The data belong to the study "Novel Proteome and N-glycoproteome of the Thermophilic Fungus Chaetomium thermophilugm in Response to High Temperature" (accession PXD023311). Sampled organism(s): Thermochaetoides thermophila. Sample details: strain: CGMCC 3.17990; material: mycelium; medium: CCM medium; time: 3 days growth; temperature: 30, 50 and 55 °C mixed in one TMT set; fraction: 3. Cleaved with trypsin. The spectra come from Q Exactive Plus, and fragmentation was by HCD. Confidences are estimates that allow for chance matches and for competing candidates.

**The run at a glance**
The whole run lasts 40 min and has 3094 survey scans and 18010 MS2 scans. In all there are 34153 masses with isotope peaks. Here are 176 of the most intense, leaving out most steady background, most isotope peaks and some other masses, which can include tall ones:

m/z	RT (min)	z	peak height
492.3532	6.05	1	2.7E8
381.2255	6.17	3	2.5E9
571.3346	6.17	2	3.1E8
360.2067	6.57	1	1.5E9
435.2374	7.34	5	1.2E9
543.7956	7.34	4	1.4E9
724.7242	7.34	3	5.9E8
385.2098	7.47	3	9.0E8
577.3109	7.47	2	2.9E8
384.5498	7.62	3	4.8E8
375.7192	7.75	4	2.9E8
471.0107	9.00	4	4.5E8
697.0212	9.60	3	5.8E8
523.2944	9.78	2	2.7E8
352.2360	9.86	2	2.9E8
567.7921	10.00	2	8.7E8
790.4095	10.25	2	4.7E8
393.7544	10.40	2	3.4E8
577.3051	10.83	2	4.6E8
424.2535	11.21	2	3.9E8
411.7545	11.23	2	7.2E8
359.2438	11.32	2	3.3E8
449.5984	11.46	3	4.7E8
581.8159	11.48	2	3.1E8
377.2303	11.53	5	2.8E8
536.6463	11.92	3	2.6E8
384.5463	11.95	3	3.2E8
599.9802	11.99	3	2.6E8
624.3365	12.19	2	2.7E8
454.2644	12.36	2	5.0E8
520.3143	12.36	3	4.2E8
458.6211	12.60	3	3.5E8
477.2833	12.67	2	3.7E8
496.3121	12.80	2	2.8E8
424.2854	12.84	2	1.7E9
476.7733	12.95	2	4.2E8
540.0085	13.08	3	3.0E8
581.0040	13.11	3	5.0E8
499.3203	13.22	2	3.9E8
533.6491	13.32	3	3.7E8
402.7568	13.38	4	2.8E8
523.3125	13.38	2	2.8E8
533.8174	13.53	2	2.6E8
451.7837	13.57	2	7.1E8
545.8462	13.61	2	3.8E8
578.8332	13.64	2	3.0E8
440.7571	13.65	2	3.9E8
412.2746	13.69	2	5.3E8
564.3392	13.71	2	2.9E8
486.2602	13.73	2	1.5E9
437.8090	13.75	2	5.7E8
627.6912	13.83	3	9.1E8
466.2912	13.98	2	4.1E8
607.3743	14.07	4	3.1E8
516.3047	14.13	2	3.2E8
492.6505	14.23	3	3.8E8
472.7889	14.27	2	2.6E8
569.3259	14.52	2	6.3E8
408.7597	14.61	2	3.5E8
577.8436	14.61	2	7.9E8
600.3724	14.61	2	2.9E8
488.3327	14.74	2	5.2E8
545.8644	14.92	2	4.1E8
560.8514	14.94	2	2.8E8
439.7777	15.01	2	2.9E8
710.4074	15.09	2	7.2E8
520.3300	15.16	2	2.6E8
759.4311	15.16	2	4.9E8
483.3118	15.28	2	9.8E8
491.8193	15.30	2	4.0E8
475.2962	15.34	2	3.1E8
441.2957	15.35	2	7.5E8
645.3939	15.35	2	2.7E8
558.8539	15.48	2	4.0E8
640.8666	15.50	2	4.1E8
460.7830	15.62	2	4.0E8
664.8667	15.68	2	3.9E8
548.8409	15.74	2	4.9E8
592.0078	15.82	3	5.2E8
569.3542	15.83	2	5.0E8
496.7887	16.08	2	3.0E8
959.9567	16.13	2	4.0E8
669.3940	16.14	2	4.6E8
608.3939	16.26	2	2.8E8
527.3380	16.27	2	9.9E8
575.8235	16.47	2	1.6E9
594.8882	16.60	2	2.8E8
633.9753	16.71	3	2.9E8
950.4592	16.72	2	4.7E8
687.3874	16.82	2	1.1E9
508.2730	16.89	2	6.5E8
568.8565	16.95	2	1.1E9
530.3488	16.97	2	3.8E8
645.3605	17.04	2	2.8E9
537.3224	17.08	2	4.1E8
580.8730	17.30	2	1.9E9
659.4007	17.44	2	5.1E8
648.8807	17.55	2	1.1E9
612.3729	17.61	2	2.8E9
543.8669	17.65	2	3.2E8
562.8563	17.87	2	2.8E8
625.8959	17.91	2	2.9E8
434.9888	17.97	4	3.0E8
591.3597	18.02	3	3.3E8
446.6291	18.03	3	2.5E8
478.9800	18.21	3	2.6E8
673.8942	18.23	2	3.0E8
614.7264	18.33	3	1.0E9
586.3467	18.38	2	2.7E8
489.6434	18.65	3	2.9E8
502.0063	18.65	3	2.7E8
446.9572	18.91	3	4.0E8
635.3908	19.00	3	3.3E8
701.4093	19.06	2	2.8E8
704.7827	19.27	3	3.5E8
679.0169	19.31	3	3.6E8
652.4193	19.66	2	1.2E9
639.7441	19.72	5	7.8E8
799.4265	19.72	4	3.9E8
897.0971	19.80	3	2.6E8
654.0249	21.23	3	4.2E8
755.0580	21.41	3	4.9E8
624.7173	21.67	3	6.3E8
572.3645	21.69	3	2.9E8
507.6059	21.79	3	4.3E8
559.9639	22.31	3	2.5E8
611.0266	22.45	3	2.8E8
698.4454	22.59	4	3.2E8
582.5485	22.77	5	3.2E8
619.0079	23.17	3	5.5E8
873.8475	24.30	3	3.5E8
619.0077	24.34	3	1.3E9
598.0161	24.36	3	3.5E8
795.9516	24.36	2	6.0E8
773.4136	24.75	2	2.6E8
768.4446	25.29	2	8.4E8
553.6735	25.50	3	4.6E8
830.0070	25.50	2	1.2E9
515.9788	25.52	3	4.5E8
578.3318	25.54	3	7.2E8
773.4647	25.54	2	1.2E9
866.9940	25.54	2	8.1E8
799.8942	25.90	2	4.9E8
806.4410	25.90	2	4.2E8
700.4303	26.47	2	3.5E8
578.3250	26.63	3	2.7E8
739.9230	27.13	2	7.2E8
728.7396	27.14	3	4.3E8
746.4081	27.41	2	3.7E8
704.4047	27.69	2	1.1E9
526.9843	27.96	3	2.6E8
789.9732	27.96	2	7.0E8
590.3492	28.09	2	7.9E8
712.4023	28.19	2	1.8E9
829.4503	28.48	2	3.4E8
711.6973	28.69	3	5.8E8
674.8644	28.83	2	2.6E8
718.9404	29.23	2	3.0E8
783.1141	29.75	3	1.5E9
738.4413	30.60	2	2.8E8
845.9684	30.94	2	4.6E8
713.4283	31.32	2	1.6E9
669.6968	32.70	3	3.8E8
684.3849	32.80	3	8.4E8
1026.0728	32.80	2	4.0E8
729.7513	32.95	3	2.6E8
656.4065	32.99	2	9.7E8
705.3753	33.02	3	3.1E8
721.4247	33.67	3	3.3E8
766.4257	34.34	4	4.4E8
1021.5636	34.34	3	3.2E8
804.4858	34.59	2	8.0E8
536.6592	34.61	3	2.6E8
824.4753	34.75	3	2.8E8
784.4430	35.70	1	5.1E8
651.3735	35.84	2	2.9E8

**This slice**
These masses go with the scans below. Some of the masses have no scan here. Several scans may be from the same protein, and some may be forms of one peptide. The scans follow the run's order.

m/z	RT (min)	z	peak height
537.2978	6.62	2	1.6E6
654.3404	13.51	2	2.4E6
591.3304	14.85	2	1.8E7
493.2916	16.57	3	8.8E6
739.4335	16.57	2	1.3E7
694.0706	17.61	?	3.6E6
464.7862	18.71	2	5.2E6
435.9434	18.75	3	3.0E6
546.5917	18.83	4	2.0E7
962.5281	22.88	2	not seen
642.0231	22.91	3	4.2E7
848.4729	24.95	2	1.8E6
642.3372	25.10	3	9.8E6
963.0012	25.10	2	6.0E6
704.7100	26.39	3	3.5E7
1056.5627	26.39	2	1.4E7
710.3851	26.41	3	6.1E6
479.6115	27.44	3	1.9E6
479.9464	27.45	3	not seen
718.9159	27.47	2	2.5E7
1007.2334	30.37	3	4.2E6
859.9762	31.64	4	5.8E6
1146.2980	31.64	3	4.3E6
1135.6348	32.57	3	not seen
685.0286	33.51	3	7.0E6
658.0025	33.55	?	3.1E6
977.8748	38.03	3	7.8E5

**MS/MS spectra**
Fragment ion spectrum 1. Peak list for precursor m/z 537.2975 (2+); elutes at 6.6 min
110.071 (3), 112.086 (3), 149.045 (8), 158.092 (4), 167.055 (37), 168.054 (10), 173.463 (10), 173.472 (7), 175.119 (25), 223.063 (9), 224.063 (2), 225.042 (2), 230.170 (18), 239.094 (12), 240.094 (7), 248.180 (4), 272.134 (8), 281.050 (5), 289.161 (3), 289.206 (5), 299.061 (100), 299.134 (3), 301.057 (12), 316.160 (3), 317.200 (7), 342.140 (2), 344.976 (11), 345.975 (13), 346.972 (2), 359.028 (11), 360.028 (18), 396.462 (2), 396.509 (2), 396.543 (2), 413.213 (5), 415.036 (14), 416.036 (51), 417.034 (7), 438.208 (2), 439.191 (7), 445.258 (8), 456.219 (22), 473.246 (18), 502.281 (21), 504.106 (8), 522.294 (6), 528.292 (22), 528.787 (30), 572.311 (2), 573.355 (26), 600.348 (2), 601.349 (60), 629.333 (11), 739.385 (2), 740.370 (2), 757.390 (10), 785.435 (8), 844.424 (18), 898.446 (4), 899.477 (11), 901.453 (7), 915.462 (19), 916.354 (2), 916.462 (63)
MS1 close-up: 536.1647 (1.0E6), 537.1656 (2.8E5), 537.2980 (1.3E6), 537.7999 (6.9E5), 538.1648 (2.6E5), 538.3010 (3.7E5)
Fragment assignments: y1 +R (175.119), y2 +N (289.161), y4 +PS (473.246), y5 +V (572.311), y6 +G (629.333), y7 +Q (757.390), b1 +(tmt)-S (317.200), b2 +Q (445.258), b3 +G (502.281), b4 +V (601.349), b6 +PS (785.435), b7 +N (899.477), y1-NH3 (158.092), y2-NH3 (272.134), y4-NH3 (456.219), y7-H2O (739.385), y7-NH3 (740.370), a1 (289.206), a4 (573.355), parent-H2O^2+ (528.292), parent-NH3^2+ (528.787), int(PSN) (299.134), imm R-NH3 (112.086), cleaved tag (230.170)
Rank 1: (tmt)-SQGVPSNR, 99%
From: nitric oxide dioxygenase (CTHT_0058780, G0SCY1, Chaetomium thermophilum)

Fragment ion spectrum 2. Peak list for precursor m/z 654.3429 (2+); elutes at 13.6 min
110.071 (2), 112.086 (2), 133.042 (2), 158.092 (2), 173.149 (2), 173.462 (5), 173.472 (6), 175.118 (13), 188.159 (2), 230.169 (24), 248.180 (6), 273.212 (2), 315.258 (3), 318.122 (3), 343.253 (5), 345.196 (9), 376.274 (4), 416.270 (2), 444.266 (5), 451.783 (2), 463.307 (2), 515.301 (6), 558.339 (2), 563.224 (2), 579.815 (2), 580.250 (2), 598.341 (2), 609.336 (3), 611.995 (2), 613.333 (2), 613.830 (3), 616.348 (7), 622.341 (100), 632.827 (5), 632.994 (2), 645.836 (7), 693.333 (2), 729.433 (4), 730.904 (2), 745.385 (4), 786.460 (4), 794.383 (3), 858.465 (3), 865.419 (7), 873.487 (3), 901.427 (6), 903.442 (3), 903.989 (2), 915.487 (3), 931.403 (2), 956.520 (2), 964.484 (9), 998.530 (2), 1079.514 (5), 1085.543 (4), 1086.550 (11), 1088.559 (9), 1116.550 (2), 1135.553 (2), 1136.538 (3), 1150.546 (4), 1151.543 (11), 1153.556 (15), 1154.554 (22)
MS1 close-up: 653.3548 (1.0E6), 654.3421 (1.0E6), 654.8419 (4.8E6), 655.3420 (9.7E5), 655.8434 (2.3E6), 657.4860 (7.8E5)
Fragment assignments: y1 +R (175.118), b1 +(tmt)-I (343.253), b4 +C(cam)QN (745.385), b5 +L (858.465), b6 +G (915.487), y1-NH3 (158.092), y8-CH4SO (901.427), b3-H2O (613.333), b7-CH4SO (998.530), a1 (315.258), parent-CH4SO^2+ (622.341), imm R-NH3 (112.086), imm C(cam) (133.042), cleaved tag (230.169)
Rank 1: (tmt)-IC(cam)QNLGM(ox)AR, 70%; alternatively something else, 30%
From: Ribose-phosphate pyrophosphokinase 1 (CTHT_0032280, G0S554, Chaetomium thermophilum), if the peptide is right

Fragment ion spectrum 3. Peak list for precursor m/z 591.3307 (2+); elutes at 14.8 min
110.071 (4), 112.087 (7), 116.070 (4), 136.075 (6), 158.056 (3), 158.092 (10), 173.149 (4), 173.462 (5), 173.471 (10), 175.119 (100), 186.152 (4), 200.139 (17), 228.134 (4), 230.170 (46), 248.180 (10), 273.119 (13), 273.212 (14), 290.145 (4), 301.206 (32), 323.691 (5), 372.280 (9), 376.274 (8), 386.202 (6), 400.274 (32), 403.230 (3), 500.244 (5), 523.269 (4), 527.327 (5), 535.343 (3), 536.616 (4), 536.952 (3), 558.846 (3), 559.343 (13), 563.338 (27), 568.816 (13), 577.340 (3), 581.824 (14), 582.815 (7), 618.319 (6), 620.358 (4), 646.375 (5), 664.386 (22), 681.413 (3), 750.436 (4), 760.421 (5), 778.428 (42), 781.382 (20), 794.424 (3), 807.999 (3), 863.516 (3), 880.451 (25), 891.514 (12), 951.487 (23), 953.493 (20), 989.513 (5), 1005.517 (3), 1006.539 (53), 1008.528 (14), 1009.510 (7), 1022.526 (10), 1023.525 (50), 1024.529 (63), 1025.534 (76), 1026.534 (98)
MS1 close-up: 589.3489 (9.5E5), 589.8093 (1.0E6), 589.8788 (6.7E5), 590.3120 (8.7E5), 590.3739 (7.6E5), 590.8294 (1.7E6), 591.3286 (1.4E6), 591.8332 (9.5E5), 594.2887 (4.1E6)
Fragment assignments: y1 +R (175.119), y2 +D (290.145), y3 +L (403.230), y5 +TN (618.319), y6 +Y (781.382), y7 +V (880.451), b1 +(tmt)-A (301.206), b2 +V (400.274), b3 +Y (563.338), b4 +T (664.386), b5 +N (778.428), b6 +L (891.514), b7 +D (1006.539), y1-NH3 (158.092), y2-NH3 (273.119), y3-NH3 (386.202), y4-NH3 (500.244), b4-H2O (646.375), b5-H2O (760.421), b7-NH3 (989.513), a1 (273.212), a2 (372.280), a3 (535.343), a5 (750.436), a6 (863.516), parent-H2O^2+ (581.824), int(NL-CO) (200.139), int(NL) (228.134), imm R-NH3 (112.087), imm Y (136.075), cleaved tag (230.170)
Rank 1: (tmt)-AVYTNLDR picked at isotope +1, 99%
From: Beta-glucosidase cel3A (CTHT_0046670, G0S9P9, Chaetomium thermophilum)

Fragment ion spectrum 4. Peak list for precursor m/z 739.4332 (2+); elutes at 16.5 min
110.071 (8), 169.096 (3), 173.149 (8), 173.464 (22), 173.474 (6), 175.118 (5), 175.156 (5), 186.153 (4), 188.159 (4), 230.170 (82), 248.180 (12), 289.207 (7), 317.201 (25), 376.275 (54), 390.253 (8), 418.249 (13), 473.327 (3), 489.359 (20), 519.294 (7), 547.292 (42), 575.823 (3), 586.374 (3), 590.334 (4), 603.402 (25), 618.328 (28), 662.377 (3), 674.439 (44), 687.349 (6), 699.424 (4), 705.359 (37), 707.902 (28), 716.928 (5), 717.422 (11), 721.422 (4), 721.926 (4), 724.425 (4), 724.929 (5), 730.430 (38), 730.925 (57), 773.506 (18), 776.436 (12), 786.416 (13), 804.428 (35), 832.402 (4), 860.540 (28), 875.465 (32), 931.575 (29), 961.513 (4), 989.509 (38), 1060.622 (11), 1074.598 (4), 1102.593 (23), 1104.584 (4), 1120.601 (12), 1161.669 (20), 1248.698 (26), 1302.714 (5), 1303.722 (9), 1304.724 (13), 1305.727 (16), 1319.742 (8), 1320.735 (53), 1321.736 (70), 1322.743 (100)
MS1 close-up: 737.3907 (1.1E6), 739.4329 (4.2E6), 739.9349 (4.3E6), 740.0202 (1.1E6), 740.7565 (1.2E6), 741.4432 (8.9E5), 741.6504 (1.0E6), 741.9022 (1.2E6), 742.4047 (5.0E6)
Fragment assignments: y1 +K(tmt) (376.275), y2 +L (489.359), y3 +N (603.402), y4 +A (674.439), y5 +V (773.506), y6 +S (860.540), y7 +A (931.575), y8 +E (1060.622), y9 +T (1161.669), b1 +(tmt)-S (317.201), b2 +T (418.249), b3 +E (547.292), b4 +A (618.328), b5 +S (705.359), b6 +V (804.428), b7 +A (875.465), b8 +N (989.509), b9 +L (1102.593), y3-NH3 (586.374), b5-H2O (687.349), b6-H2O (786.416), a1 (289.207), a2 (390.253), a3 (519.294), a4 (590.334), a6 (776.436), a8 (961.513), a9 (1074.598), parent-H2O^2+ (730.430), parent-NH3^2+ (730.925), cleaved tag (230.170)
Rank 1: (tmt)-STEASVANLK(tmt), 99%
From: Small ribosomal subunit protein uS5m (CTHT_0005690, G0RY75, Chaetomium thermophilum)

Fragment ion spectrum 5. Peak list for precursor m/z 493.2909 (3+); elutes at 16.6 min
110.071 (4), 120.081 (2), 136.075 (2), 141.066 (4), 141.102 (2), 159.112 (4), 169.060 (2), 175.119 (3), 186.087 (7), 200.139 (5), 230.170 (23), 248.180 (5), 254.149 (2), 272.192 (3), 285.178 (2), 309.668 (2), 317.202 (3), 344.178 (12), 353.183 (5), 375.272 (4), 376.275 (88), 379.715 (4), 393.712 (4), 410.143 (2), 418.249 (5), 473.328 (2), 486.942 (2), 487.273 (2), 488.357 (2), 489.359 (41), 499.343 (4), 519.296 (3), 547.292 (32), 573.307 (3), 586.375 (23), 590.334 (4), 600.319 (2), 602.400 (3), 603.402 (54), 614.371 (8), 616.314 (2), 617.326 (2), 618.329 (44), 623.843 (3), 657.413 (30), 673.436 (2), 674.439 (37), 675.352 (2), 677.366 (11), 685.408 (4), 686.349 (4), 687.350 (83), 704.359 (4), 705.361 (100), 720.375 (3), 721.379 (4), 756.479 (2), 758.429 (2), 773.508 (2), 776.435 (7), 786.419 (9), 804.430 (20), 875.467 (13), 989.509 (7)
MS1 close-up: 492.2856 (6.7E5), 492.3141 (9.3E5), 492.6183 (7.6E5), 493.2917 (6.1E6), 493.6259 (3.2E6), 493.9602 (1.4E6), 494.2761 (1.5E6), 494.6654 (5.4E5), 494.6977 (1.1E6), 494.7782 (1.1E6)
Same neutral mass as scan 4, at another charge and at about the same time. Recurring here: scan 4's b6, b7, b8, y1, y2, y3, y4 and y5.
Fragment assignments: y1 +K(tmt) (376.275), y2 +L (489.359), y3 +N (603.402), y4 +A (674.439), y5 +V (773.508), b1 +(tmt)-S (317.202), b2 +T (418.249), b3 +E (547.292), b4 +A (618.329), b5 +S (705.361), b6 +V (804.430), b7 +A (875.467), b8 +N (989.509), y3-NH3 (586.375), y4-NH3 (657.413), y5-NH3 (756.479), b4-H2O (600.319), b5-H2O (687.350), b6-H2O (786.419), a3 (519.296), a4 (590.334), a5 (677.366), a6 (776.435), int(AN) (186.087), cleaved tag (230.170)
Rank 1: (tmt)-STEASVANLK(tmt), 99%
From: Small ribosomal subunit protein uS5m (CTHT_0005690, G0RY75, Chaetomium thermophilum)

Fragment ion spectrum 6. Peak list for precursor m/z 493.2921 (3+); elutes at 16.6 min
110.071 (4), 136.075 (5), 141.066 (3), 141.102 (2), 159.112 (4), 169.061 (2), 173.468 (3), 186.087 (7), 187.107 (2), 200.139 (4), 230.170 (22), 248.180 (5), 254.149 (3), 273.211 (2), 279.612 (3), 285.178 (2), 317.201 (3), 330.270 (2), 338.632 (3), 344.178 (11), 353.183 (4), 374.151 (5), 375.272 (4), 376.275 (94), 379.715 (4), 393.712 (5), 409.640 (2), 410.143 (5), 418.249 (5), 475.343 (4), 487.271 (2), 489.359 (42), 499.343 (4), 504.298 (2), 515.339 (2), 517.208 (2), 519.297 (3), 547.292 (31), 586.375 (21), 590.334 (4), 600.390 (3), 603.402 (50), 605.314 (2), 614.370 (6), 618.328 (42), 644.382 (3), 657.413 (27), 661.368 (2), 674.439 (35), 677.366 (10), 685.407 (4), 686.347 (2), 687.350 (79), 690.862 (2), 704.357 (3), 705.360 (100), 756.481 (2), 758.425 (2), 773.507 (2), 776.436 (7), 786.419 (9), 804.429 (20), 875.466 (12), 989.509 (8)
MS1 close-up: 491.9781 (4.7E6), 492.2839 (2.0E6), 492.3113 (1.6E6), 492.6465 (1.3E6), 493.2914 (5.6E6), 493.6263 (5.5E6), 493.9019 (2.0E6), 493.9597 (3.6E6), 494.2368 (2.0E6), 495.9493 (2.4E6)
Same neutral mass as scan 4, at another charge and at about the same time. Shared peaks include scan 4's b6, b7, b8, y1, y2, y3, y4 and y5.
Fragment assignments: y1 +K(tmt) (376.275), y2 +L (489.359), y3 +N (603.402), y4 +A (674.439), y5 +V (773.507), b1 +(tmt)-S (317.201), b2 +T (418.249), b3 +E (547.292), b4 +A (618.328), b5 +S (705.360), b6 +V (804.429), b7 +A (875.466), b8 +N (989.509), y3-NH3 (586.375), y4-NH3 (657.413), y5-NH3 (756.481), b5-H2O (687.350), b6-H2O (786.419), a3 (519.297), a4 (590.334), a5 (677.366), a6 (776.436), int(SV-CO) (159.112), int(AN) (186.087), int(SV) (187.107), cleaved tag (230.170)
Rank 1: (tmt)-STEASVANLK(tmt), 99%
From: Small ribosomal subunit protein uS5m (CTHT_0005690, G0RY75, Chaetomium thermophilum)

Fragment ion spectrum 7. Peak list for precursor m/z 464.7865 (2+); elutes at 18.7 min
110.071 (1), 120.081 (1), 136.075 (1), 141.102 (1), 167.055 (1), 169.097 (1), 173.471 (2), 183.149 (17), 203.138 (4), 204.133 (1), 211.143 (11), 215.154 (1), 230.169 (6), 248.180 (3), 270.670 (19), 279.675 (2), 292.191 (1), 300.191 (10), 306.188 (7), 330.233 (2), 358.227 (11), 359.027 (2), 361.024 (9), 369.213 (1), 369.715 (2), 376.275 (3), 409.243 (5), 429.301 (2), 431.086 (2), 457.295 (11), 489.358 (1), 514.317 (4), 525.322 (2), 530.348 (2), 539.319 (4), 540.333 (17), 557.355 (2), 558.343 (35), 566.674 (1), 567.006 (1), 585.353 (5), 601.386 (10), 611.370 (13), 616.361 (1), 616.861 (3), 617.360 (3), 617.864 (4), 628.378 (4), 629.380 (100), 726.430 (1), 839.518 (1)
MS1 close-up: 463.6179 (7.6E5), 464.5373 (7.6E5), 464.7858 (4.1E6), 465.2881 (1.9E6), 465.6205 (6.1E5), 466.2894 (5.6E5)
Fragment assignments: y2 +LA (203.138), y3 +P (300.191), b1 +(tmt)-Q (358.227), b2 +V (457.295), b3 +T (558.343), b4 +A (629.380), b5 +P (726.430), b6 +L (839.518), b3-H2O (540.333), b4-H2O (611.370), a1 (330.233), a2 (429.301), a3 (530.348), a4 (601.386), int(AP-CO) (141.102), int(AP) (169.097), int(PL-CO) (183.149), int(PL) (211.143), int(VTAP) (369.213), cleaved tag (230.169)
Rank 1: (tmt)-QVTAPLA, 99%
From: Vacuolar protein sorting-associated protein 26-like protein (CTHT_0009750, G0S0E6, Chaetomium thermophilum)

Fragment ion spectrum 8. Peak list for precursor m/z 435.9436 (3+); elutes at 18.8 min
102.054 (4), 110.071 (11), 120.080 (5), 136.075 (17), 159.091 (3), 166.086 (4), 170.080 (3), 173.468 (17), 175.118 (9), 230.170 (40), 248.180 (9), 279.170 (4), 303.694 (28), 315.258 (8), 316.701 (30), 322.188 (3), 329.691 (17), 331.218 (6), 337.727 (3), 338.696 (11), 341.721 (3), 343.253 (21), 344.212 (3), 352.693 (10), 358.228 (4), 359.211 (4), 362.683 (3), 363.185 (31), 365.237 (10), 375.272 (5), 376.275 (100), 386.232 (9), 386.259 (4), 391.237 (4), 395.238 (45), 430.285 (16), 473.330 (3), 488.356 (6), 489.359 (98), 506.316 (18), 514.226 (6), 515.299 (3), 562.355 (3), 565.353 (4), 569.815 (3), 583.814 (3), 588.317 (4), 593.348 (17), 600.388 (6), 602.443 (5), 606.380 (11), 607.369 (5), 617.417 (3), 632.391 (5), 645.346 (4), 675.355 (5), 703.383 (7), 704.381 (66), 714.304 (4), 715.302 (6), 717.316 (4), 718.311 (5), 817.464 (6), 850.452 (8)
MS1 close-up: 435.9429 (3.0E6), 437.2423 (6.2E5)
Fragment assignments: y1 +K(tmt) (376.275), y2 +L (489.359), y3 +L (602.443), b1 +(tmt)-E (359.211), b4 +FTP (704.381), b5 +L (817.464), a1 (331.218), imm E (102.054), imm F (120.080), cleaved tag (230.170)
Rank 1: (tmt)-EFTPLLK(tmt), 25%; alternatively something else, 75%
From: Uncharacterized protein (CTHT_0048630, G0SB24, Chaetomium thermophilum), if the peptide is right

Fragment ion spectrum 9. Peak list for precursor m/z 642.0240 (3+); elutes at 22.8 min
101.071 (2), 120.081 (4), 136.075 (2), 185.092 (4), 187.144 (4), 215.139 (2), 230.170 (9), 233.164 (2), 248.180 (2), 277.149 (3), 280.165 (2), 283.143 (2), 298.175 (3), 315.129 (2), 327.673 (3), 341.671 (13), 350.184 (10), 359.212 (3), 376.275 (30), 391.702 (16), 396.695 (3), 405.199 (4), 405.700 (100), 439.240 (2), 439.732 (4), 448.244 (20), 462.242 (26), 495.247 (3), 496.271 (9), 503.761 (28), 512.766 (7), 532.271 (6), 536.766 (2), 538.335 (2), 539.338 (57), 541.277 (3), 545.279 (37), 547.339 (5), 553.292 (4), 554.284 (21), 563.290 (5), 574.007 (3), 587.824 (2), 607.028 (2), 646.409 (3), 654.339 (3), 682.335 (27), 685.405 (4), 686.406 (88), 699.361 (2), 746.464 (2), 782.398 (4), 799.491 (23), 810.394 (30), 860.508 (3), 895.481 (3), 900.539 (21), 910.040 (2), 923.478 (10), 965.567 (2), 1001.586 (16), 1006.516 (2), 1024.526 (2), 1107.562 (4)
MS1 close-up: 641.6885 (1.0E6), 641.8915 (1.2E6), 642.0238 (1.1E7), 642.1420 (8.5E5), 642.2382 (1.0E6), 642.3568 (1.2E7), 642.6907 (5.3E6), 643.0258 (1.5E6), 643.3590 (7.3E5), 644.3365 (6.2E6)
Fragment assignments: y1 +K(tmt) (376.275), y2 +Y (539.338), y3 +F (686.406), y4 +I (799.491), y5 +T (900.539), y6 +T (1001.586), b1 +(tmt)-E (359.212), b2 +H (496.271), b3 +G (553.292), b3^2+ (277.149), b4 +E (682.335), b4^2+ (341.671), b5 +Q (810.394), b5^2+ (405.700), b6 +I (923.478), b6^2+ (462.242), b7 +T (1024.526), b7^2+ (512.766), b8^2+ +T (563.290), b5-H2O^2+ (396.695), b7-H2O (1006.516), b7-H2O^2+ (503.761), b8-H2O (1107.562), b8-H2O^2+ (554.284), a4 (654.339), a5 (782.398), a6 (895.481), int(IT-CO) (187.144), int(IT) (215.139), int(GEQ) (315.129), imm Q (101.071), imm F (120.081), imm Y (136.075), cleaved tag (230.170)
Rank 1: (tmt)-EHGEQITTIFYK(tmt), 99%
From: nitric oxide dioxygenase (CTHT_0058780, G0SCY1, Chaetomium thermophilum)

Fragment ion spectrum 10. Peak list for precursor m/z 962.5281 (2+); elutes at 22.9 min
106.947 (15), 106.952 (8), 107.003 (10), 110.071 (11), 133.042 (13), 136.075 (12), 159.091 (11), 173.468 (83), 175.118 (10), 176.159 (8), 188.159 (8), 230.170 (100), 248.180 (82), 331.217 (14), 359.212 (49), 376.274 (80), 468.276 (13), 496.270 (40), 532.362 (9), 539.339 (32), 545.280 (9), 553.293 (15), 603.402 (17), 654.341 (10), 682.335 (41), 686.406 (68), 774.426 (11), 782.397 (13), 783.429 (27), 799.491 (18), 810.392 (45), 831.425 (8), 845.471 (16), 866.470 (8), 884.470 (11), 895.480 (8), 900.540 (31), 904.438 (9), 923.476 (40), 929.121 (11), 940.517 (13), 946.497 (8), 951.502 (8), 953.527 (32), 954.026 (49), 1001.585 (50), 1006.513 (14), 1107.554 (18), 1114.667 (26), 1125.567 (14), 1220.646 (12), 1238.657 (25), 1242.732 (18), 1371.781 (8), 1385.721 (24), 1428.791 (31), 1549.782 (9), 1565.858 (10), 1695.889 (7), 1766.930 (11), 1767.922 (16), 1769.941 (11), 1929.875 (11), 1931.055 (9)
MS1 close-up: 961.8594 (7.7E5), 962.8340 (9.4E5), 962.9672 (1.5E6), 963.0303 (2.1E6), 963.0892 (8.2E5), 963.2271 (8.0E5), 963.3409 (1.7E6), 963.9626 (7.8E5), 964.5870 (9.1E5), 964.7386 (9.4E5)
The same neutral mass as scan 9, in a different charge state and at about the same time. Shared peaks include scan 9's b5, b6, y1, y2, y3, y4, y5 and y6.
Fragment assignments: y1 +K(tmt) (376.274), y2 +Y (539.339), y3 +F (686.406), y4 +I (799.491), y5 +T (900.540), y6 +T (1001.585), y7 +I (1114.667), y8 +Q (1242.732), y9 +E (1371.781), y10 +G (1428.791), y11 +H (1565.858), y11^2+ (783.429), b1 +(tmt)-E (359.212), b2 +H (496.270), b3 +G (553.293), b4 +E (682.335), b5 +Q (810.392), b6 +I (923.476), b8 +TT (1125.567), b9 +I (1238.657), b10 +F (1385.721), y11-H2O^2+ (774.426), b7-H2O (1006.513), b8-H2O (1107.554), b9-H2O (1220.646), a1 (331.217), a2 (468.276), a4 (654.341), a5 (782.397), a6 (895.480), parent-H2O^2+ (953.527), parent-NH3^2+ (954.026), imm H (110.071), imm Y (136.075), cleaved tag (230.170)
Rank 1: (tmt)-EHGEQITTIFYK(tmt), 99%
From: nitric oxide dioxygenase (CTHT_0058780, G0SCY1, Chaetomium thermophilum)

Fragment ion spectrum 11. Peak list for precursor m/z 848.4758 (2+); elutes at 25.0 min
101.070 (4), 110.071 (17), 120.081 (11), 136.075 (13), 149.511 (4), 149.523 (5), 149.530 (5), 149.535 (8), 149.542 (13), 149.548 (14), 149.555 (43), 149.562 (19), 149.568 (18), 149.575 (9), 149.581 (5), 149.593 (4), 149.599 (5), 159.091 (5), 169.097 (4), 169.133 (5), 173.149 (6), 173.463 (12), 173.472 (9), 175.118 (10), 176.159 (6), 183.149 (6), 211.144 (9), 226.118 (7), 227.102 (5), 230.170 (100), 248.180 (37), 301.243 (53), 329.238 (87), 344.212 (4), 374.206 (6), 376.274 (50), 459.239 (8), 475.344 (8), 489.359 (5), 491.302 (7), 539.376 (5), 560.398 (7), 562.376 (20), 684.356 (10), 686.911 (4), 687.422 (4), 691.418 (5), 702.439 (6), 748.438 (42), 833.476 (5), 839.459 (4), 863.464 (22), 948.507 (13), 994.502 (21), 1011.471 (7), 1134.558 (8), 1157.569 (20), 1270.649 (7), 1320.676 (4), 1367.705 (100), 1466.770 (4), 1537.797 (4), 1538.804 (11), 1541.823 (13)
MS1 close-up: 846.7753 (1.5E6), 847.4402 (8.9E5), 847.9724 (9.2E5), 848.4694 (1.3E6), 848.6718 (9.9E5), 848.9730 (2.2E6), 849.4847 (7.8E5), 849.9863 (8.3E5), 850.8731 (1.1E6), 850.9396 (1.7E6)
Fragment assignments: y1 +K(tmt) (376.274), y2 +V (475.344), y3 +S (562.376), y4 +E (691.418), y5 +G (748.438), y6 +D (863.464), y7 +M (994.502), y8 +Y (1157.569), y9 +L (1270.649), y10 +P (1367.705), y10^2+ (684.356), b1 +(tmt)-V (329.238), b3 +PL (539.376), b4 +Y (702.439), b5 +M (833.476), b6 +D (948.507), b8 +GE (1134.558), b10 +SV (1320.676), a1 (301.243), parent-H2O^2+ (839.459), int(PL-CO) (183.149), int(PL) (211.144), int(PLY) (374.206), imm Y (136.075), cleaved tag (230.170)
Rank 1: (tmt)-VPLYMDGESVK(tmt), 99%
From: Vacuolar protein sorting-associated protein 26-like protein (CTHT_0009750, G0S0E6, Chaetomium thermophilum)

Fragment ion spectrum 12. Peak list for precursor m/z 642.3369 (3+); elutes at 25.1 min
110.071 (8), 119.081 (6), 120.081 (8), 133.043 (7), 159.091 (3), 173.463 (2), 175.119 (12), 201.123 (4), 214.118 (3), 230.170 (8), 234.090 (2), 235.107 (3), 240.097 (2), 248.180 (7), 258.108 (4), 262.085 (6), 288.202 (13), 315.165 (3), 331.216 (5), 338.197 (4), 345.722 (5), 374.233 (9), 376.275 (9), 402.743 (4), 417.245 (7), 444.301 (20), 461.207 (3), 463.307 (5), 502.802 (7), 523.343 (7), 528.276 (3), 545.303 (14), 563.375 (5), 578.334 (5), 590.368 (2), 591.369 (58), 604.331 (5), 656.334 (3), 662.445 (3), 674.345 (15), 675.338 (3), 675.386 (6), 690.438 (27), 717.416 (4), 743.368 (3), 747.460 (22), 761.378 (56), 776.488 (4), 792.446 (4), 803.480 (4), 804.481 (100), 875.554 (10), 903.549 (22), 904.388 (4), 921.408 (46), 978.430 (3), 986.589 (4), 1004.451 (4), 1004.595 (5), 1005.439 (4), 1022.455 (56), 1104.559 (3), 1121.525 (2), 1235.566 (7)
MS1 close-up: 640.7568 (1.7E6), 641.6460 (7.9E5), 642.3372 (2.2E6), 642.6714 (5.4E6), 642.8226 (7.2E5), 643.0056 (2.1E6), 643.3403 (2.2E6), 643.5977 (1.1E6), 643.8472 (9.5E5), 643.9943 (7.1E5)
Fragment assignments: y1 +R (175.119), y2 +L (288.202), y3 +E (417.245), y4 +Q (545.303), y5 +E (674.345), y6 +S (761.378), y7 +C(cam) (921.408), y7^2+ (461.207), y8 +T (1022.455), y9 +V (1121.525), y11 +GG (1235.566), b1 +(tmt)-T (331.216), b2 +L (444.301), b3 +F (591.369), b4 +V (690.438), b5 +G (747.460), b6 +G (804.481), b7 +V (903.549), b8 +T (1004.595), y4-NH3 (528.276), y5-H2O (656.334), y6-H2O (743.368), y7-NH3 (904.388), y8-H2O (1004.451), b8-H2O (986.589), a3 (563.375), a4 (662.445), a6 (776.488), a7 (875.554), int(VT) (201.123), int(VGG) (214.118), int(TC(cam)-CO) (234.090), int(EQ-H2O) (240.097), int(EQ) (258.108), int(TC(cam)) (262.085), int(GGVT) (315.165), imm F (120.081), imm C(cam) (133.043), cleaved tag (230.170)
Rank 1: (tmt)-TLFVGGVTC(cam)SEQELR, 99%
From: RNA binding protein (CTHT_0008540, G0S030, Chaetomium thermophilum)

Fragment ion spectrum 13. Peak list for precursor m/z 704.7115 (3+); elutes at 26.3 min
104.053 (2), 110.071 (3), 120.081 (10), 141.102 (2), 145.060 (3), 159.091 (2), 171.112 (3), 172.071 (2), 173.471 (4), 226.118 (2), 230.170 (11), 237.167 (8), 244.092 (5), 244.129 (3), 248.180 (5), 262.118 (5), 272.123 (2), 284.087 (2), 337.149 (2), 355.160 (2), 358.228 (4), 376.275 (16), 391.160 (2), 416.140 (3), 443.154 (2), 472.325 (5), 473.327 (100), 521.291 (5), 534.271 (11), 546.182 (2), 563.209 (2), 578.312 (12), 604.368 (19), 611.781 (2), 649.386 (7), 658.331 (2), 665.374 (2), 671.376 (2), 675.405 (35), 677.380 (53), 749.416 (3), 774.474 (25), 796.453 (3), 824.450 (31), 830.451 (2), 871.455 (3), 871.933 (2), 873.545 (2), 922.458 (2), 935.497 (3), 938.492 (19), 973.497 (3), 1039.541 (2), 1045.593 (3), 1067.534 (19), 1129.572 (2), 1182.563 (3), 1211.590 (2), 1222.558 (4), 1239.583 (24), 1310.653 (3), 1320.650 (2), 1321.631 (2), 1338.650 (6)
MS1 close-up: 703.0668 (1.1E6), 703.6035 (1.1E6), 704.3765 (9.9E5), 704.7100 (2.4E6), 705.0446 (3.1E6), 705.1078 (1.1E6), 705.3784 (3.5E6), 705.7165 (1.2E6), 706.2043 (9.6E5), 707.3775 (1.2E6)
Fragment assignments: y1 +K(tmt) (376.275), y2 +P (473.327), y2^2+ (237.167), y3 +M (604.368), y4 +A (675.405), y5 +V (774.474), y6 +V (873.545), y8 +N(deam)G (1045.593), b1 +(tmt)-Q (358.228), b2 +Y (521.291), b3 +G (578.312), b4 +V (677.380), b5 +F (824.450), b6 +N (938.492), b7 +E (1067.534), b8 +N(deam) (1182.563), b9 +G (1239.583), b10 +V (1338.650), b9-NH3 (1222.558), b10-H2O (1320.650), b10-NH3 (1321.631), a4 (649.386), a5 (796.453), a7 (1039.541), a9 (1211.590), a10 (1310.653), int(VA) (171.112), int(NE) (244.092), int(FN) (262.118), int(N(deam)GV) (272.123), int(FNE) (391.160), int(NEN(deam)G) (416.140), imm M (104.053), imm F (120.081), cleaved tag (230.170)
Rank 1: (tmt)-QYGVFNEN(deam)GVVAMPK(tmt), 99%
From: Alcohol dehydrogenase-like protein (CTHT_0049370, G0SB93, Chaetomium thermophilum)

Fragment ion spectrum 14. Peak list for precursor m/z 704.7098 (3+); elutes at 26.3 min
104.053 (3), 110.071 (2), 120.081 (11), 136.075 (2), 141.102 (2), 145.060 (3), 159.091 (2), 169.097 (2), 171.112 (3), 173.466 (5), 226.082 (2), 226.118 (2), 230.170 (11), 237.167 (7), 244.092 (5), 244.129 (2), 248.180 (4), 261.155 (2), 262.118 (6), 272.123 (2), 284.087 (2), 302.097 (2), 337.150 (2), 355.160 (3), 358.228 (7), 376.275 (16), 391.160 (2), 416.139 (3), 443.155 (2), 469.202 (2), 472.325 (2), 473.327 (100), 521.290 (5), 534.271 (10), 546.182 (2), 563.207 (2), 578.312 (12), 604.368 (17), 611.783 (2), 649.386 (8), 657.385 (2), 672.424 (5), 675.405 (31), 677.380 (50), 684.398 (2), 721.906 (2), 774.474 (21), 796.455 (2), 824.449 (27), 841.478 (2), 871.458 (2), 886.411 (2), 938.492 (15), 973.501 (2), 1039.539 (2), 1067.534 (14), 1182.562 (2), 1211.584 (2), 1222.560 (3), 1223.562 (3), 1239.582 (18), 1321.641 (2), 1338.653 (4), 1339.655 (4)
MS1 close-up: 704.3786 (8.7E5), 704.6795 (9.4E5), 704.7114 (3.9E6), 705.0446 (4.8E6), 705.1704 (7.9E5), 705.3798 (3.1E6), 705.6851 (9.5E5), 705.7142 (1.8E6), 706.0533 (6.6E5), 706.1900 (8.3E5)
The same precursor as scan 13 and at about the same time. Shared peaks include that scan's b9, b10, y1, y2, y2^2+, y3, y4 and y5.
Fragment assignments: y1 +K(tmt) (376.275), y2 +P (473.327), y2^2+ (237.167), y3 +M (604.368), y4 +A (675.405), y5 +V (774.474), b1 +(tmt)-Q (358.228), b2 +Y (521.290), b3 +G (578.312), b4 +V (677.380), b5 +F (824.449), b6 +N (938.492), b7 +E (1067.534), b8 +N(deam) (1182.562), b9 +G (1239.582), b10 +V (1338.653), b9-NH3 (1222.560), a4 (649.386), a5 (796.455), a7 (1039.539), a9 (1211.584), int(VA) (171.112), int(NE-H2O) (226.082), int(NE) (244.092), int(FN) (262.118), int(N(deam)GV) (272.123), int(EN(deam)G-H2O) (284.087), int(EN(deam)G) (302.097), int(FNE) (391.160), int(NEN(deam)G) (416.139), imm M (104.053), imm F (120.081), imm Y (136.075), cleaved tag (230.170), b9-NH3 isotope (1223.562), b10 isotope (1339.655)
Rank 1: (tmt)-QYGVFNEN(deam)GVVAMPK(tmt), 99%
From: Alcohol dehydrogenase-like protein (CTHT_0049370, G0SB93, Chaetomium thermophilum)

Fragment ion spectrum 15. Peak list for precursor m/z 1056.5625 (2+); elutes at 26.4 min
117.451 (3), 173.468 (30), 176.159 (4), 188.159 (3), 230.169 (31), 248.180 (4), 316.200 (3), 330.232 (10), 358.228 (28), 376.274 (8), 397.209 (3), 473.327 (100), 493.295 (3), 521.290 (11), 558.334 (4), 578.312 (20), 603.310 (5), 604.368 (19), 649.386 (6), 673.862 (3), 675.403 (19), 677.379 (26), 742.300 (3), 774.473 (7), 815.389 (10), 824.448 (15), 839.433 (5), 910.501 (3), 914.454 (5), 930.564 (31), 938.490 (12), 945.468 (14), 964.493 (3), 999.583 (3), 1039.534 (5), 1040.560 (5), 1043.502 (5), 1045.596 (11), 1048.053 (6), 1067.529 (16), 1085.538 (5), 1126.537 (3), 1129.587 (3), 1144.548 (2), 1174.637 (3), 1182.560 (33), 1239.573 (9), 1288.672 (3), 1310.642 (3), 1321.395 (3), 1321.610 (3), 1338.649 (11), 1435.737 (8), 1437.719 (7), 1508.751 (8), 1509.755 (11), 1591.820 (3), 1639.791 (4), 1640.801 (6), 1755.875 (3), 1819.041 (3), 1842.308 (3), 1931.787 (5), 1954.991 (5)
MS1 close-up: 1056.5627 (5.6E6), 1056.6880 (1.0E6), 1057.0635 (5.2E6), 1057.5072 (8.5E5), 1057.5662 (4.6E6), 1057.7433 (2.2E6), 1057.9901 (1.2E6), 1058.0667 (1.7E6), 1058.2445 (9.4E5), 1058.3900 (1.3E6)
Same neutral mass as scan 13, in a different charge state and at about the same time. The peaks in common include scan 13's b9, b10, y1, y2, y3, y4, y5 and y8.
Fragment assignments: y1 +K(tmt) (376.274), y2 +P (473.327), y3 +M (604.368), y4 +A (675.403), y5 +V (774.473), y7 +GV (930.564), y8 +N(deam) (1045.596), y9 +E (1174.637), y10 +N (1288.672), y11 +F (1435.737), y13 +GV (1591.820), b1 +(tmt)-Q (358.228), b2 +Y (521.290), b3 +G (578.312), b4 +V (677.379), b5 +F (824.448), b6 +N (938.490), b7 +E (1067.529), b8 +N(deam) (1182.560), b9 +G (1239.573), b10 +V (1338.649), b11 +V (1437.719), b12 +A (1508.751), b13 +M (1639.791), b10-NH3 (1321.610), a1 (330.232), a2 (493.295), a4 (649.386), a6 (910.501), a7 (1039.534), parent-NH3^2+ (1048.053), cleaved tag (230.169), b12 isotope (1509.755), b13 isotope (1640.801)
Rank 1: (tmt)-QYGVFNEN(deam)GVVAMPK(tmt), 99%
From: Alcohol dehydrogenase-like protein (CTHT_0049370, G0SB93, Chaetomium thermophilum)

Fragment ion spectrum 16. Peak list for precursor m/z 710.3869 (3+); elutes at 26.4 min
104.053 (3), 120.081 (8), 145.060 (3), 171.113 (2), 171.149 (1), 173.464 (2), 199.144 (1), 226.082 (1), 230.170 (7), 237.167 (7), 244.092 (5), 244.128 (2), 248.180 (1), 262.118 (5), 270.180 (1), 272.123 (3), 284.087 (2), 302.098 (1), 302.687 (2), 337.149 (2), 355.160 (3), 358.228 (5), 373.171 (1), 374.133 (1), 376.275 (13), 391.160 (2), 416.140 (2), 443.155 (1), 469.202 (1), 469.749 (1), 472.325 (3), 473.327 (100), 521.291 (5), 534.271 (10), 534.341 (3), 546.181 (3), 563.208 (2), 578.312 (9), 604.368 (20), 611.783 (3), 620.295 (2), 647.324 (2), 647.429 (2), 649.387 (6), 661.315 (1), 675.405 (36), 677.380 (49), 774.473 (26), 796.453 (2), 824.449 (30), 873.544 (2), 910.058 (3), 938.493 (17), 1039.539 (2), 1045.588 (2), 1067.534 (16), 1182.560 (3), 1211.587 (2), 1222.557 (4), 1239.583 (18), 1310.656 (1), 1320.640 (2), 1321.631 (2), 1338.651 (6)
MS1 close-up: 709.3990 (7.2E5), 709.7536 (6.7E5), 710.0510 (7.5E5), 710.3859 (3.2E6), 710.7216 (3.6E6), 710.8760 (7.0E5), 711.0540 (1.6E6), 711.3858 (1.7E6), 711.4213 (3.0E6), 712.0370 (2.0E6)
Fragment assignments: y1 +K(tmt) (376.275), y2 +P (473.327), y2^2+ (237.167), b1 +(tmt)-Q (358.228), b2 +Y (521.291), b3 +G (578.312), b4 +V (677.380), b5 +F (824.449), b6 +N (938.493), b7 +E (1067.534), b8 +N(deam) (1182.560), b9 +G (1239.583), b10 +V (1338.651), b9-NH3 (1222.557), b10-H2O (1320.640), b10-NH3 (1321.631), a4 (649.387), a5 (796.453), a7 (1039.539), a9 (1211.587), a10 (1310.656), int(VA) (171.113), int(VV-CO) (171.149), int(VV) (199.144), int(NE-H2O) (226.082), int(NE) (244.092), int(FN) (262.118), int(VVA) (270.180), int(N(deam)GV) (272.123), int(EN(deam)G-H2O) (284.087), int(EN(deam)G) (302.098), int(FNE) (391.160), int(NEN(deam)G) (416.140), imm M (104.053), imm F (120.081), cleaved tag (230.170)
Rank 1: (tmt)-QYGVFNEN(deam)GVVAM(ox)PK(tmt) picked at isotope +1, 90%
From: Alcohol dehydrogenase-like protein (CTHT_0049370, G0SB93, Chaetomium thermophilum)

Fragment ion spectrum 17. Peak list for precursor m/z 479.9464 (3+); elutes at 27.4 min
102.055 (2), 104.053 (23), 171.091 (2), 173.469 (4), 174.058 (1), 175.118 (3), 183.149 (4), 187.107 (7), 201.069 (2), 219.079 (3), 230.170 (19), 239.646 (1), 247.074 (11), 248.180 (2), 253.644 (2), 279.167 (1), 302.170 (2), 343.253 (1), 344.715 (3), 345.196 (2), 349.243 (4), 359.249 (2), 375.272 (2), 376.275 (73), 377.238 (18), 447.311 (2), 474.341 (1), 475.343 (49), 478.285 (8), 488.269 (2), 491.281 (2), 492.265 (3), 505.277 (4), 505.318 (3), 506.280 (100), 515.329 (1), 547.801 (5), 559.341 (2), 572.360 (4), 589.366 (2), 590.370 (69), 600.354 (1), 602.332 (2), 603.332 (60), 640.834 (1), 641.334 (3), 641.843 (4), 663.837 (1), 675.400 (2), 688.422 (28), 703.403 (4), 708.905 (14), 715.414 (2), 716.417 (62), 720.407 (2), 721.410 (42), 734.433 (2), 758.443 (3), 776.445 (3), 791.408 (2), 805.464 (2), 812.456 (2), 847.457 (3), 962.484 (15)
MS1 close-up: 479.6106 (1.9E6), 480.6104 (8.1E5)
Fragment assignments: y1 +K(tmt) (376.275), y2 +V (475.343), y3 +D (590.370), y4 +M (721.410), b1 +(tmt)-F (377.238), b2 +E (506.280), b3 +P (603.332), b4 +I (716.417), b5 +M (847.457), b6 +D (962.484), y1-NH3 (359.249), y3-H2O (572.360), y4-H2O (703.403), b2-H2O (488.269), a1 (349.243), a2 (478.285), a4 (688.422), int(MD-CO) (219.079), int(MD) (247.074), imm E (102.055), imm M (104.053), cleaved tag (230.170)
Rank 1: (tmt)-FEPIMDVK(tmt) picked at isotope +1, 99%
From: Large ribosomal subunit protein mL38 (CTHT_0028920, G0S7V2, Chaetomium thermophilum)

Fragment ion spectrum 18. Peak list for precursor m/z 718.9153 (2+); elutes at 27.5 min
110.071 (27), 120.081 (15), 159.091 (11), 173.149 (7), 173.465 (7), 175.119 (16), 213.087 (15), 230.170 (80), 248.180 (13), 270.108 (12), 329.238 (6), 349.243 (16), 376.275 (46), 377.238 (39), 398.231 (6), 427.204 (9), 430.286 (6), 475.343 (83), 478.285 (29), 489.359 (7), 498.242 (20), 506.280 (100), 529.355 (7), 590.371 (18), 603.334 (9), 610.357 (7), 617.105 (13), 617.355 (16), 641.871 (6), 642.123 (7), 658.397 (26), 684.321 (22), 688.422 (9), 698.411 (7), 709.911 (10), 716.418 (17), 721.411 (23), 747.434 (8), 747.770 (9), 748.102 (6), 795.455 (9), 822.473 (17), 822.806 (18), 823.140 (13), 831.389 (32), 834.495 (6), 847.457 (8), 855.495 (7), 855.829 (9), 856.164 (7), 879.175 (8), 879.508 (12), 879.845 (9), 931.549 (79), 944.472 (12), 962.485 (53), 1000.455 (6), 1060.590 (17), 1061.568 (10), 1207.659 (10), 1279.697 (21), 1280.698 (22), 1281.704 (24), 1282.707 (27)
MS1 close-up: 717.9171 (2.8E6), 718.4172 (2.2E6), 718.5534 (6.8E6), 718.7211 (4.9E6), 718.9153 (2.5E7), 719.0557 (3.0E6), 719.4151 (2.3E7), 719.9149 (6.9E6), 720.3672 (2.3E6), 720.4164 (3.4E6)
Fragment assignments: y1 +K(tmt) (376.275), y2 +V (475.343), y3 +D (590.371), y4 +M (721.411), y5 +I (834.495), y6 +P (931.549), y7 +E (1060.590), b1 +(tmt)-F (377.238), b2 +E (506.280), b3 +P (603.334), b4 +I (716.418), b5 +M (847.457), b6 +D (962.485), b4-H2O (698.411), b6-H2O (944.472), a1 (349.243), a2 (478.285), a4 (688.422), parent-H2O^2+ (709.911), imm F (120.081), cleaved tag (230.170)
Rank 1: (tmt)-FEPIMDVK(tmt), 99%
From: Large ribosomal subunit protein mL38 (CTHT_0028920, G0S7V2, Chaetomium thermophilum)

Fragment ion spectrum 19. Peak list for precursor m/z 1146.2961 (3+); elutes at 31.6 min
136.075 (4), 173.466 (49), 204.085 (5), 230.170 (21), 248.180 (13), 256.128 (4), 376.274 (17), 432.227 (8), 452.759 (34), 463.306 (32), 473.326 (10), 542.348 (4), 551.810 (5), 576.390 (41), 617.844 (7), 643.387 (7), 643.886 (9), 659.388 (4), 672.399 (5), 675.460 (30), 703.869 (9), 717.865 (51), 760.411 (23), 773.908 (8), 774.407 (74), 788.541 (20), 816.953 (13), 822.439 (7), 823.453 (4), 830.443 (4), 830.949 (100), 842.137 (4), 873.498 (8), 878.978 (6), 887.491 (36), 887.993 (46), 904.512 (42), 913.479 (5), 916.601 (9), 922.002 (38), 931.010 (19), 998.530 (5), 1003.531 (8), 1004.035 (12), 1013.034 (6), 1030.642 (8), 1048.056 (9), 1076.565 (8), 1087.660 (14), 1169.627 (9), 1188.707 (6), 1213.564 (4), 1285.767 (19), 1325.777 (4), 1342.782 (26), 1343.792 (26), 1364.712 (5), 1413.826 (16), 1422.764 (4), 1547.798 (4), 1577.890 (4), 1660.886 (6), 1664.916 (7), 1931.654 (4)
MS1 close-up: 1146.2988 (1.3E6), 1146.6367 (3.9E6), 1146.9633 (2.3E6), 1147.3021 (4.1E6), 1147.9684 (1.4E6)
Fragment assignments: y1 +K(tmt) (376.274), y2 +S (463.306), y3 +L (576.390), y4 +V (675.460), y5 +L (788.541), y6 +Q (916.601), y7 +N (1030.642), y8 +G (1087.660), y9 +T (1188.707), y10 +P (1285.767), y10^2+ (643.387), y11 +G (1342.782), y12 +A (1413.826), b2 +(tmt)-SD (432.227), b4 +K(tmt)D (904.512), b4^2+ (452.759), b6^2+ +PT (551.810), b8^2+ +NW(diox) (717.865), b9 +L (1547.798), b9^2+ (774.407), b10 +L (1660.886), b10^2+ (830.949), b11^2+ +I (887.491), b12^2+ +S (931.010), b14^2+ +YA (1048.056), b15^2+ +G (1076.565), y14-H2O^2+ (823.453), b10-NH3^2+ (822.439), b11-NH3^2+ (878.978), b12-H2O^2+ (922.002), b13-H2O^2+ (1003.531), b13-NH3^2+ (1004.035), int(GPT) (256.128), imm Y (136.075), cleaved tag (230.170), y10^2+ isotope (643.886), b11^2+ isotope (887.993), y11 isotope (1343.792)
Rank 1: (tmt)-SDK(tmt)DPTNW(diox)LLISYAGPTGNQLVLSK(tmt), 85%; alternatively something else, 15%
From: Putative actin binding protein (CTHT_0010480, G0S0L9, Chaetomium thermophilum)

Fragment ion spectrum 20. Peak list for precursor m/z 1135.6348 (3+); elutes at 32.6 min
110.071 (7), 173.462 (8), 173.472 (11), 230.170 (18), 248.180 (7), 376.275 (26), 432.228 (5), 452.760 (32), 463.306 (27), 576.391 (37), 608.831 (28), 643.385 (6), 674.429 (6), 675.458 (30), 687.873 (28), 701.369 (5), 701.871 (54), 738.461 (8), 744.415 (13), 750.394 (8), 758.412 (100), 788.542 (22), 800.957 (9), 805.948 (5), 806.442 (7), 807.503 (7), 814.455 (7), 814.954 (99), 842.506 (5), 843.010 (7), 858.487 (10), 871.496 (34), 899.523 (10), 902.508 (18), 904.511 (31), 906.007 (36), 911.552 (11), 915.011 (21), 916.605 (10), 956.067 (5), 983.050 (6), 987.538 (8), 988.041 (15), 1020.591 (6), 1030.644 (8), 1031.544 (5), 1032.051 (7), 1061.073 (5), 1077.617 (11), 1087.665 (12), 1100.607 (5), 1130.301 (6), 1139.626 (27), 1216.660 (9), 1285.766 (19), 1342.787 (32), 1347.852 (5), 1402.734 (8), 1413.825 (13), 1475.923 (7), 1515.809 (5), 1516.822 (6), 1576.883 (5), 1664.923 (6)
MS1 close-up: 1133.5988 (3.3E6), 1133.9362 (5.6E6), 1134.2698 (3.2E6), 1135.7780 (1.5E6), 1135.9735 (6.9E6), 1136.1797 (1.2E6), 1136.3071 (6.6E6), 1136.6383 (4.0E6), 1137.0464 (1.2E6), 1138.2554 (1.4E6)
Relative to scan 19, the neutral mass is about 31.98 Da lighter. The peaks in common include that scan's y5, y6, y7, y8, y10, y10^2+, y11 and y12. Shifted by that mass, divided by the ion's charge: that scan's b8^2+ to 701.871, b9 to 1515.809, b9^2+ to 758.412, b10^2+ to 814.954, b11^2+ to 871.496.
Fragment assignments: y1 +K(tmt) (376.275), y2 +S (463.306), y3 +L (576.391), y4 +V (675.458), y5 +L (788.542), y6 +Q (916.605), y7 +N (1030.644), y8 +G (1087.665), y10 +PT (1285.766), y10^2+ (643.385), y11 +G (1342.787), y12 +A (1413.825), y13 +Y (1576.883), b2 +(tmt)-SD (432.228), b4 +K(tmt)D (904.511), b4^2+ (452.760), b7 +PTN (1216.660), b7^2+ (608.831), b8 +W (1402.734), b8^2+ (701.871), b9 +L (1515.809), b9^2+ (758.412), b10^2+ +L (814.954), b11^2+ +I (871.496), b12^2+ +S (915.011), b10-H2O^2+ (805.948), b10-NH3^2+ (806.442), b12-H2O^2+ (906.007), b13-H2O^2+ (987.538), cleaved tag (230.170), b13-H2O^2+ isotope (988.041), b9 isotope (1516.822)
Rank 1: (tmt)-SDK(tmt)DPTNWLLISYAGPTGNQLVLSK(tmt), 99%
From: Putative actin binding protein (CTHT_0010480, G0S0L9, Chaetomium thermophilum)

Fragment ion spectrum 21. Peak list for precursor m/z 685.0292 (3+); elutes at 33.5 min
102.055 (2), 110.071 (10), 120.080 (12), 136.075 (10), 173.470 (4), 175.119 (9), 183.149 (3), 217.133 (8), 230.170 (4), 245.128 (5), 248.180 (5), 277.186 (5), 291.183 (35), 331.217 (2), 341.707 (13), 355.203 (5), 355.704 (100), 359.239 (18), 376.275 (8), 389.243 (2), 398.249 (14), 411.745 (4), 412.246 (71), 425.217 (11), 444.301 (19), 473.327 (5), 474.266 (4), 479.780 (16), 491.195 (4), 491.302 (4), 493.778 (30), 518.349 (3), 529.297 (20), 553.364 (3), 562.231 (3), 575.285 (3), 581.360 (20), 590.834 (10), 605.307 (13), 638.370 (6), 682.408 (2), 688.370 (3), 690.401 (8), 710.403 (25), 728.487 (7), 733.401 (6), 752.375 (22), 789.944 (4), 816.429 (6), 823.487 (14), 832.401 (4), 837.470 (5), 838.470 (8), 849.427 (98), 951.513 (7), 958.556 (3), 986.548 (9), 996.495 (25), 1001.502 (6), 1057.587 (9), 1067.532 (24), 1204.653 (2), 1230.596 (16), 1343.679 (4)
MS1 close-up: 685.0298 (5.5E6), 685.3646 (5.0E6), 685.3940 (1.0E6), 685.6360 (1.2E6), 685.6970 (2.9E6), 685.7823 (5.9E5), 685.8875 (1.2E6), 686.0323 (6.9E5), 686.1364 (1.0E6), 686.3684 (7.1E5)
Fragment assignments: y1 +R (175.119), y3 +AL (359.239), y4 +D (474.266), y5 +M (605.307), y6 +F (752.375), y7 +P (849.427), y7^2+ (425.217), y8 +F (996.495), y9 +A (1067.532), y10 +Y (1230.596), y11 +L (1343.679), b1 +(tmt)-T (331.217), b2 +L (444.301), b3 +H (581.360), b3^2+ (291.183), b4 +E (710.403), b4^2+ (355.704), b5 +L (823.487), b5^2+ (412.246), b6 +Y (986.548), b6^2+ (493.778), b7 +A (1057.587), b7^2+ (529.297), b8 +F (1204.653), y7-NH3 (832.401), a3 (553.364), a4 (682.408), a6 (958.556), int(FP-CO) (217.133), int(FP) (245.128), int(PFMD) (491.195), int(PFMDA) (562.231), imm E (102.055), imm H (110.071), imm F (120.080), imm Y (136.075), cleaved tag (230.170)
Rank 1: (tmt)-TLHELYAFPFMDALR, 99%
From: Beta-glucosidase cel3A (CTHT_0046670, G0S9P9, Chaetomium thermophilum)

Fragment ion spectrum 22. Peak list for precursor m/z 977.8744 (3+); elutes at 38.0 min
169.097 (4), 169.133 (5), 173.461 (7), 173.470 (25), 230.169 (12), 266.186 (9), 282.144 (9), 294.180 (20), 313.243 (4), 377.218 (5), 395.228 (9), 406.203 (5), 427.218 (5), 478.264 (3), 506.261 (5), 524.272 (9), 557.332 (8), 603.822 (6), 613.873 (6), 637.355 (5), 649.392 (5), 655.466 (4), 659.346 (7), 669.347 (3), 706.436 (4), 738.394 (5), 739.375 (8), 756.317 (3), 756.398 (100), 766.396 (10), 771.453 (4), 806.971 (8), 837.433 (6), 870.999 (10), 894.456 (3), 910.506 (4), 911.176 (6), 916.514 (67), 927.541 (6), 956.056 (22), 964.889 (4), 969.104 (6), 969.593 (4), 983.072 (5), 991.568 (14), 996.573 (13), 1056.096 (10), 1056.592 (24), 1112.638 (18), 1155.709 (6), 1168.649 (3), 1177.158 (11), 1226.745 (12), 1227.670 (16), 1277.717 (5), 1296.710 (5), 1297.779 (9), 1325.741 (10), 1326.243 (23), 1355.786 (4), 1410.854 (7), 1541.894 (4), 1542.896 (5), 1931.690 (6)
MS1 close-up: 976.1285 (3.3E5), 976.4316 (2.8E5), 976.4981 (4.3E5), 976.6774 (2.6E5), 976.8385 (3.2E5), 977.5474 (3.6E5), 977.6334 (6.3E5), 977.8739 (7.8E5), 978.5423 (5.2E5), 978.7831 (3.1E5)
Fragment assignments: y4 (406.203), y7 +PGV (659.346), y8 +P (756.398), y9^2+ +K(tmt) (557.332), y10 +L (1226.745), y10^2+ (613.873), y11 +A (1297.779), y11^2+ (649.392), y12 +L (1410.854), y13 +M (1541.894), y13^2+ (771.453), y14^2+ +A (806.971), y15^2+ +Q (870.999), y16^2+ +L (927.541), y17^2+ +G (956.056), y18^2+ +A (991.568), y19^2+ +E (1056.096), y20^2+ +L (1112.638), y21^2+ +E (1177.158), y22^2+ +T (1227.670), y24^2+ +PV (1325.741), y25^3+ +P (916.514), b3 +(ac)-AAP (282.144), b5 +PV (478.264), y8-H2O (738.394), y8-NH3 (739.375), y21-NH3^2+ (1168.649), int(AP) (169.097), int(PPV) (294.180), int(PPVT) (395.228), int(PVTE) (427.218), int(PPVTE) (524.272), int(PPVTEL) (637.355), int(LALK(tmt)) (655.466), int(PVTELE) (669.347), cleaved tag (230.169), y19^2+ isotope (1056.592), y24^2+ isotope (1326.243), y13 isotope (1542.896)
Rank 1: (ac)-AAPPVTELEAGLQAMLALK(tmt)PPGVSGSR, 99%
From: RNA binding protein (CTHT_0008540, G0S030, Chaetomium thermophilum)

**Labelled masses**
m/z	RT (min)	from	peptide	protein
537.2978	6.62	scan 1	(tmt)-SQGVPSNR	nitric oxide dioxygenase (G0SCY1)
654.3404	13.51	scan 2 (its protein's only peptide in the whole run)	(tmt)-IC(cam)QNLGM(ox)AR (uncertain)	Ribose-phosphate pyrophosphokinase 1 (G0S554), if the peptide is right (rests on one peptide)
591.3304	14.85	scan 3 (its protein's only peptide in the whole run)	(tmt)-AVYTNLDR picked at isotope +1	Beta-glucosidase cel3A (G0S9P9) (rests on one peptide)
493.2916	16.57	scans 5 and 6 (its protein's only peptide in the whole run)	(tmt)-STEASVANLK(tmt)	Small ribosomal subunit protein uS5m (G0RY75) (rests on one peptide)
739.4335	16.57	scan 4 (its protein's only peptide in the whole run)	(tmt)-STEASVANLK(tmt)	Small ribosomal subunit protein uS5m (G0RY75) (rests on one peptide)
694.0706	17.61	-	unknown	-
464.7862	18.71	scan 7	(tmt)-QVTAPLA	Vacuolar protein sorting-associated protein 26-like protein (G0S0E6)
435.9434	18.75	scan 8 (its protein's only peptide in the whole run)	(tmt)-EFTPLLK(tmt) (only a guess)	Uncharacterized protein (G0SB24), if the peptide is right (rests on one peptide)
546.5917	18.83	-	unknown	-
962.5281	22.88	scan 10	(tmt)-EHGEQITTIFYK(tmt)	nitric oxide dioxygenase (G0SCY1)
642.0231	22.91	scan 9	(tmt)-EHGEQITTIFYK(tmt)	nitric oxide dioxygenase (G0SCY1)
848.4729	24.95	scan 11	(tmt)-VPLYMDGESVK(tmt)	Vacuolar protein sorting-associated protein 26-like protein (G0S0E6)
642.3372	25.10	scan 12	(tmt)-TLFVGGVTC(cam)SEQELR	RNA binding protein (G0S030)
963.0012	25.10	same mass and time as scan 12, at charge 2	(tmt)-TLFVGGVTC(cam)SEQELR	RNA binding protein (G0S030)
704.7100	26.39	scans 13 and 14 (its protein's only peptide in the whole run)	(tmt)-QYGVFNEN(deam)GVVAMPK(tmt)	Alcohol dehydrogenase-like protein (G0SB93) (rests on one peptide)
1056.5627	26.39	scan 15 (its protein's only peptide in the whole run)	(tmt)-QYGVFNEN(deam)GVVAMPK(tmt)	Alcohol dehydrogenase-like protein (G0SB93) (rests on one peptide)
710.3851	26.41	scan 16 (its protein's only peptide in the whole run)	(tmt)-QYGVFNEN(deam)GVVAM(ox)PK(tmt) picked at isotope +1	Alcohol dehydrogenase-like protein (G0SB93) (rests on one peptide)
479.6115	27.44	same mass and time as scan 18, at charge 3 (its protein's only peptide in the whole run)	(tmt)-FEPIMDVK(tmt)	Large ribosomal subunit protein mL38 (G0S7V2) (rests on one peptide)
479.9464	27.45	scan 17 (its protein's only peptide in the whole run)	(tmt)-FEPIMDVK(tmt) picked at isotope +1	Large ribosomal subunit protein mL38 (G0S7V2) (rests on one peptide)
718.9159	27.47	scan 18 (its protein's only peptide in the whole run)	(tmt)-FEPIMDVK(tmt)	Large ribosomal subunit protein mL38 (G0S7V2) (rests on one peptide)
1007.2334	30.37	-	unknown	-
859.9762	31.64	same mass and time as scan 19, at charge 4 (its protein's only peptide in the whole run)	(tmt)-SDK(tmt)DPTNW(diox)LLISYAGPTGNQLVLSK(tmt)	Putative actin binding protein (G0S0L9) (rests on one peptide)
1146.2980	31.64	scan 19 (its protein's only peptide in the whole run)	(tmt)-SDK(tmt)DPTNW(diox)LLISYAGPTGNQLVLSK(tmt)	Putative actin binding protein (G0S0L9) (rests on one peptide)
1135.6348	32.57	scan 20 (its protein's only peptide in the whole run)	(tmt)-SDK(tmt)DPTNWLLISYAGPTGNQLVLSK(tmt)	Putative actin binding protein (G0S0L9) (rests on one peptide)
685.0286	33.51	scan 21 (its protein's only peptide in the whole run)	(tmt)-TLHELYAFPFMDALR	Beta-glucosidase cel3A (G0S9P9) (rests on one peptide)
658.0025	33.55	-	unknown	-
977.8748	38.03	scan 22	(ac)-AAPPVTELEAGLQAMLALK(tmt)PPGVSGSR	RNA binding protein (G0S030)

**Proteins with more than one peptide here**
- Scans 1, 9 and 10: 2 peptides of nitric oxide dioxygenase (CTHT_0058780, G0SCY1, Chaetomium thermophilum). These scans cover residues 20-31 and 392-399 of its 414 residues.
- Scans 3 and 21: 2 peptides of Beta-glucosidase cel3A (CTHT_0046670, G0S9P9, Chaetomium thermophilum). These scans cover residues 271-285 and 394-401 of its 827 residues.
- Scans 7 and 11: 2 peptides of Vacuolar protein sorting-associated protein 26-like protein (CTHT_0009750, G0S0E6, Chaetomium thermophilum). These scans cover residues 36-46 and 310-316 of its 316 residues.
- Scans 12 and 22: 2 peptides of RNA binding protein (CTHT_0008540, G0S030, Chaetomium thermophilum). These scans cover residues 2-28 and 516-530 of its 739 residues.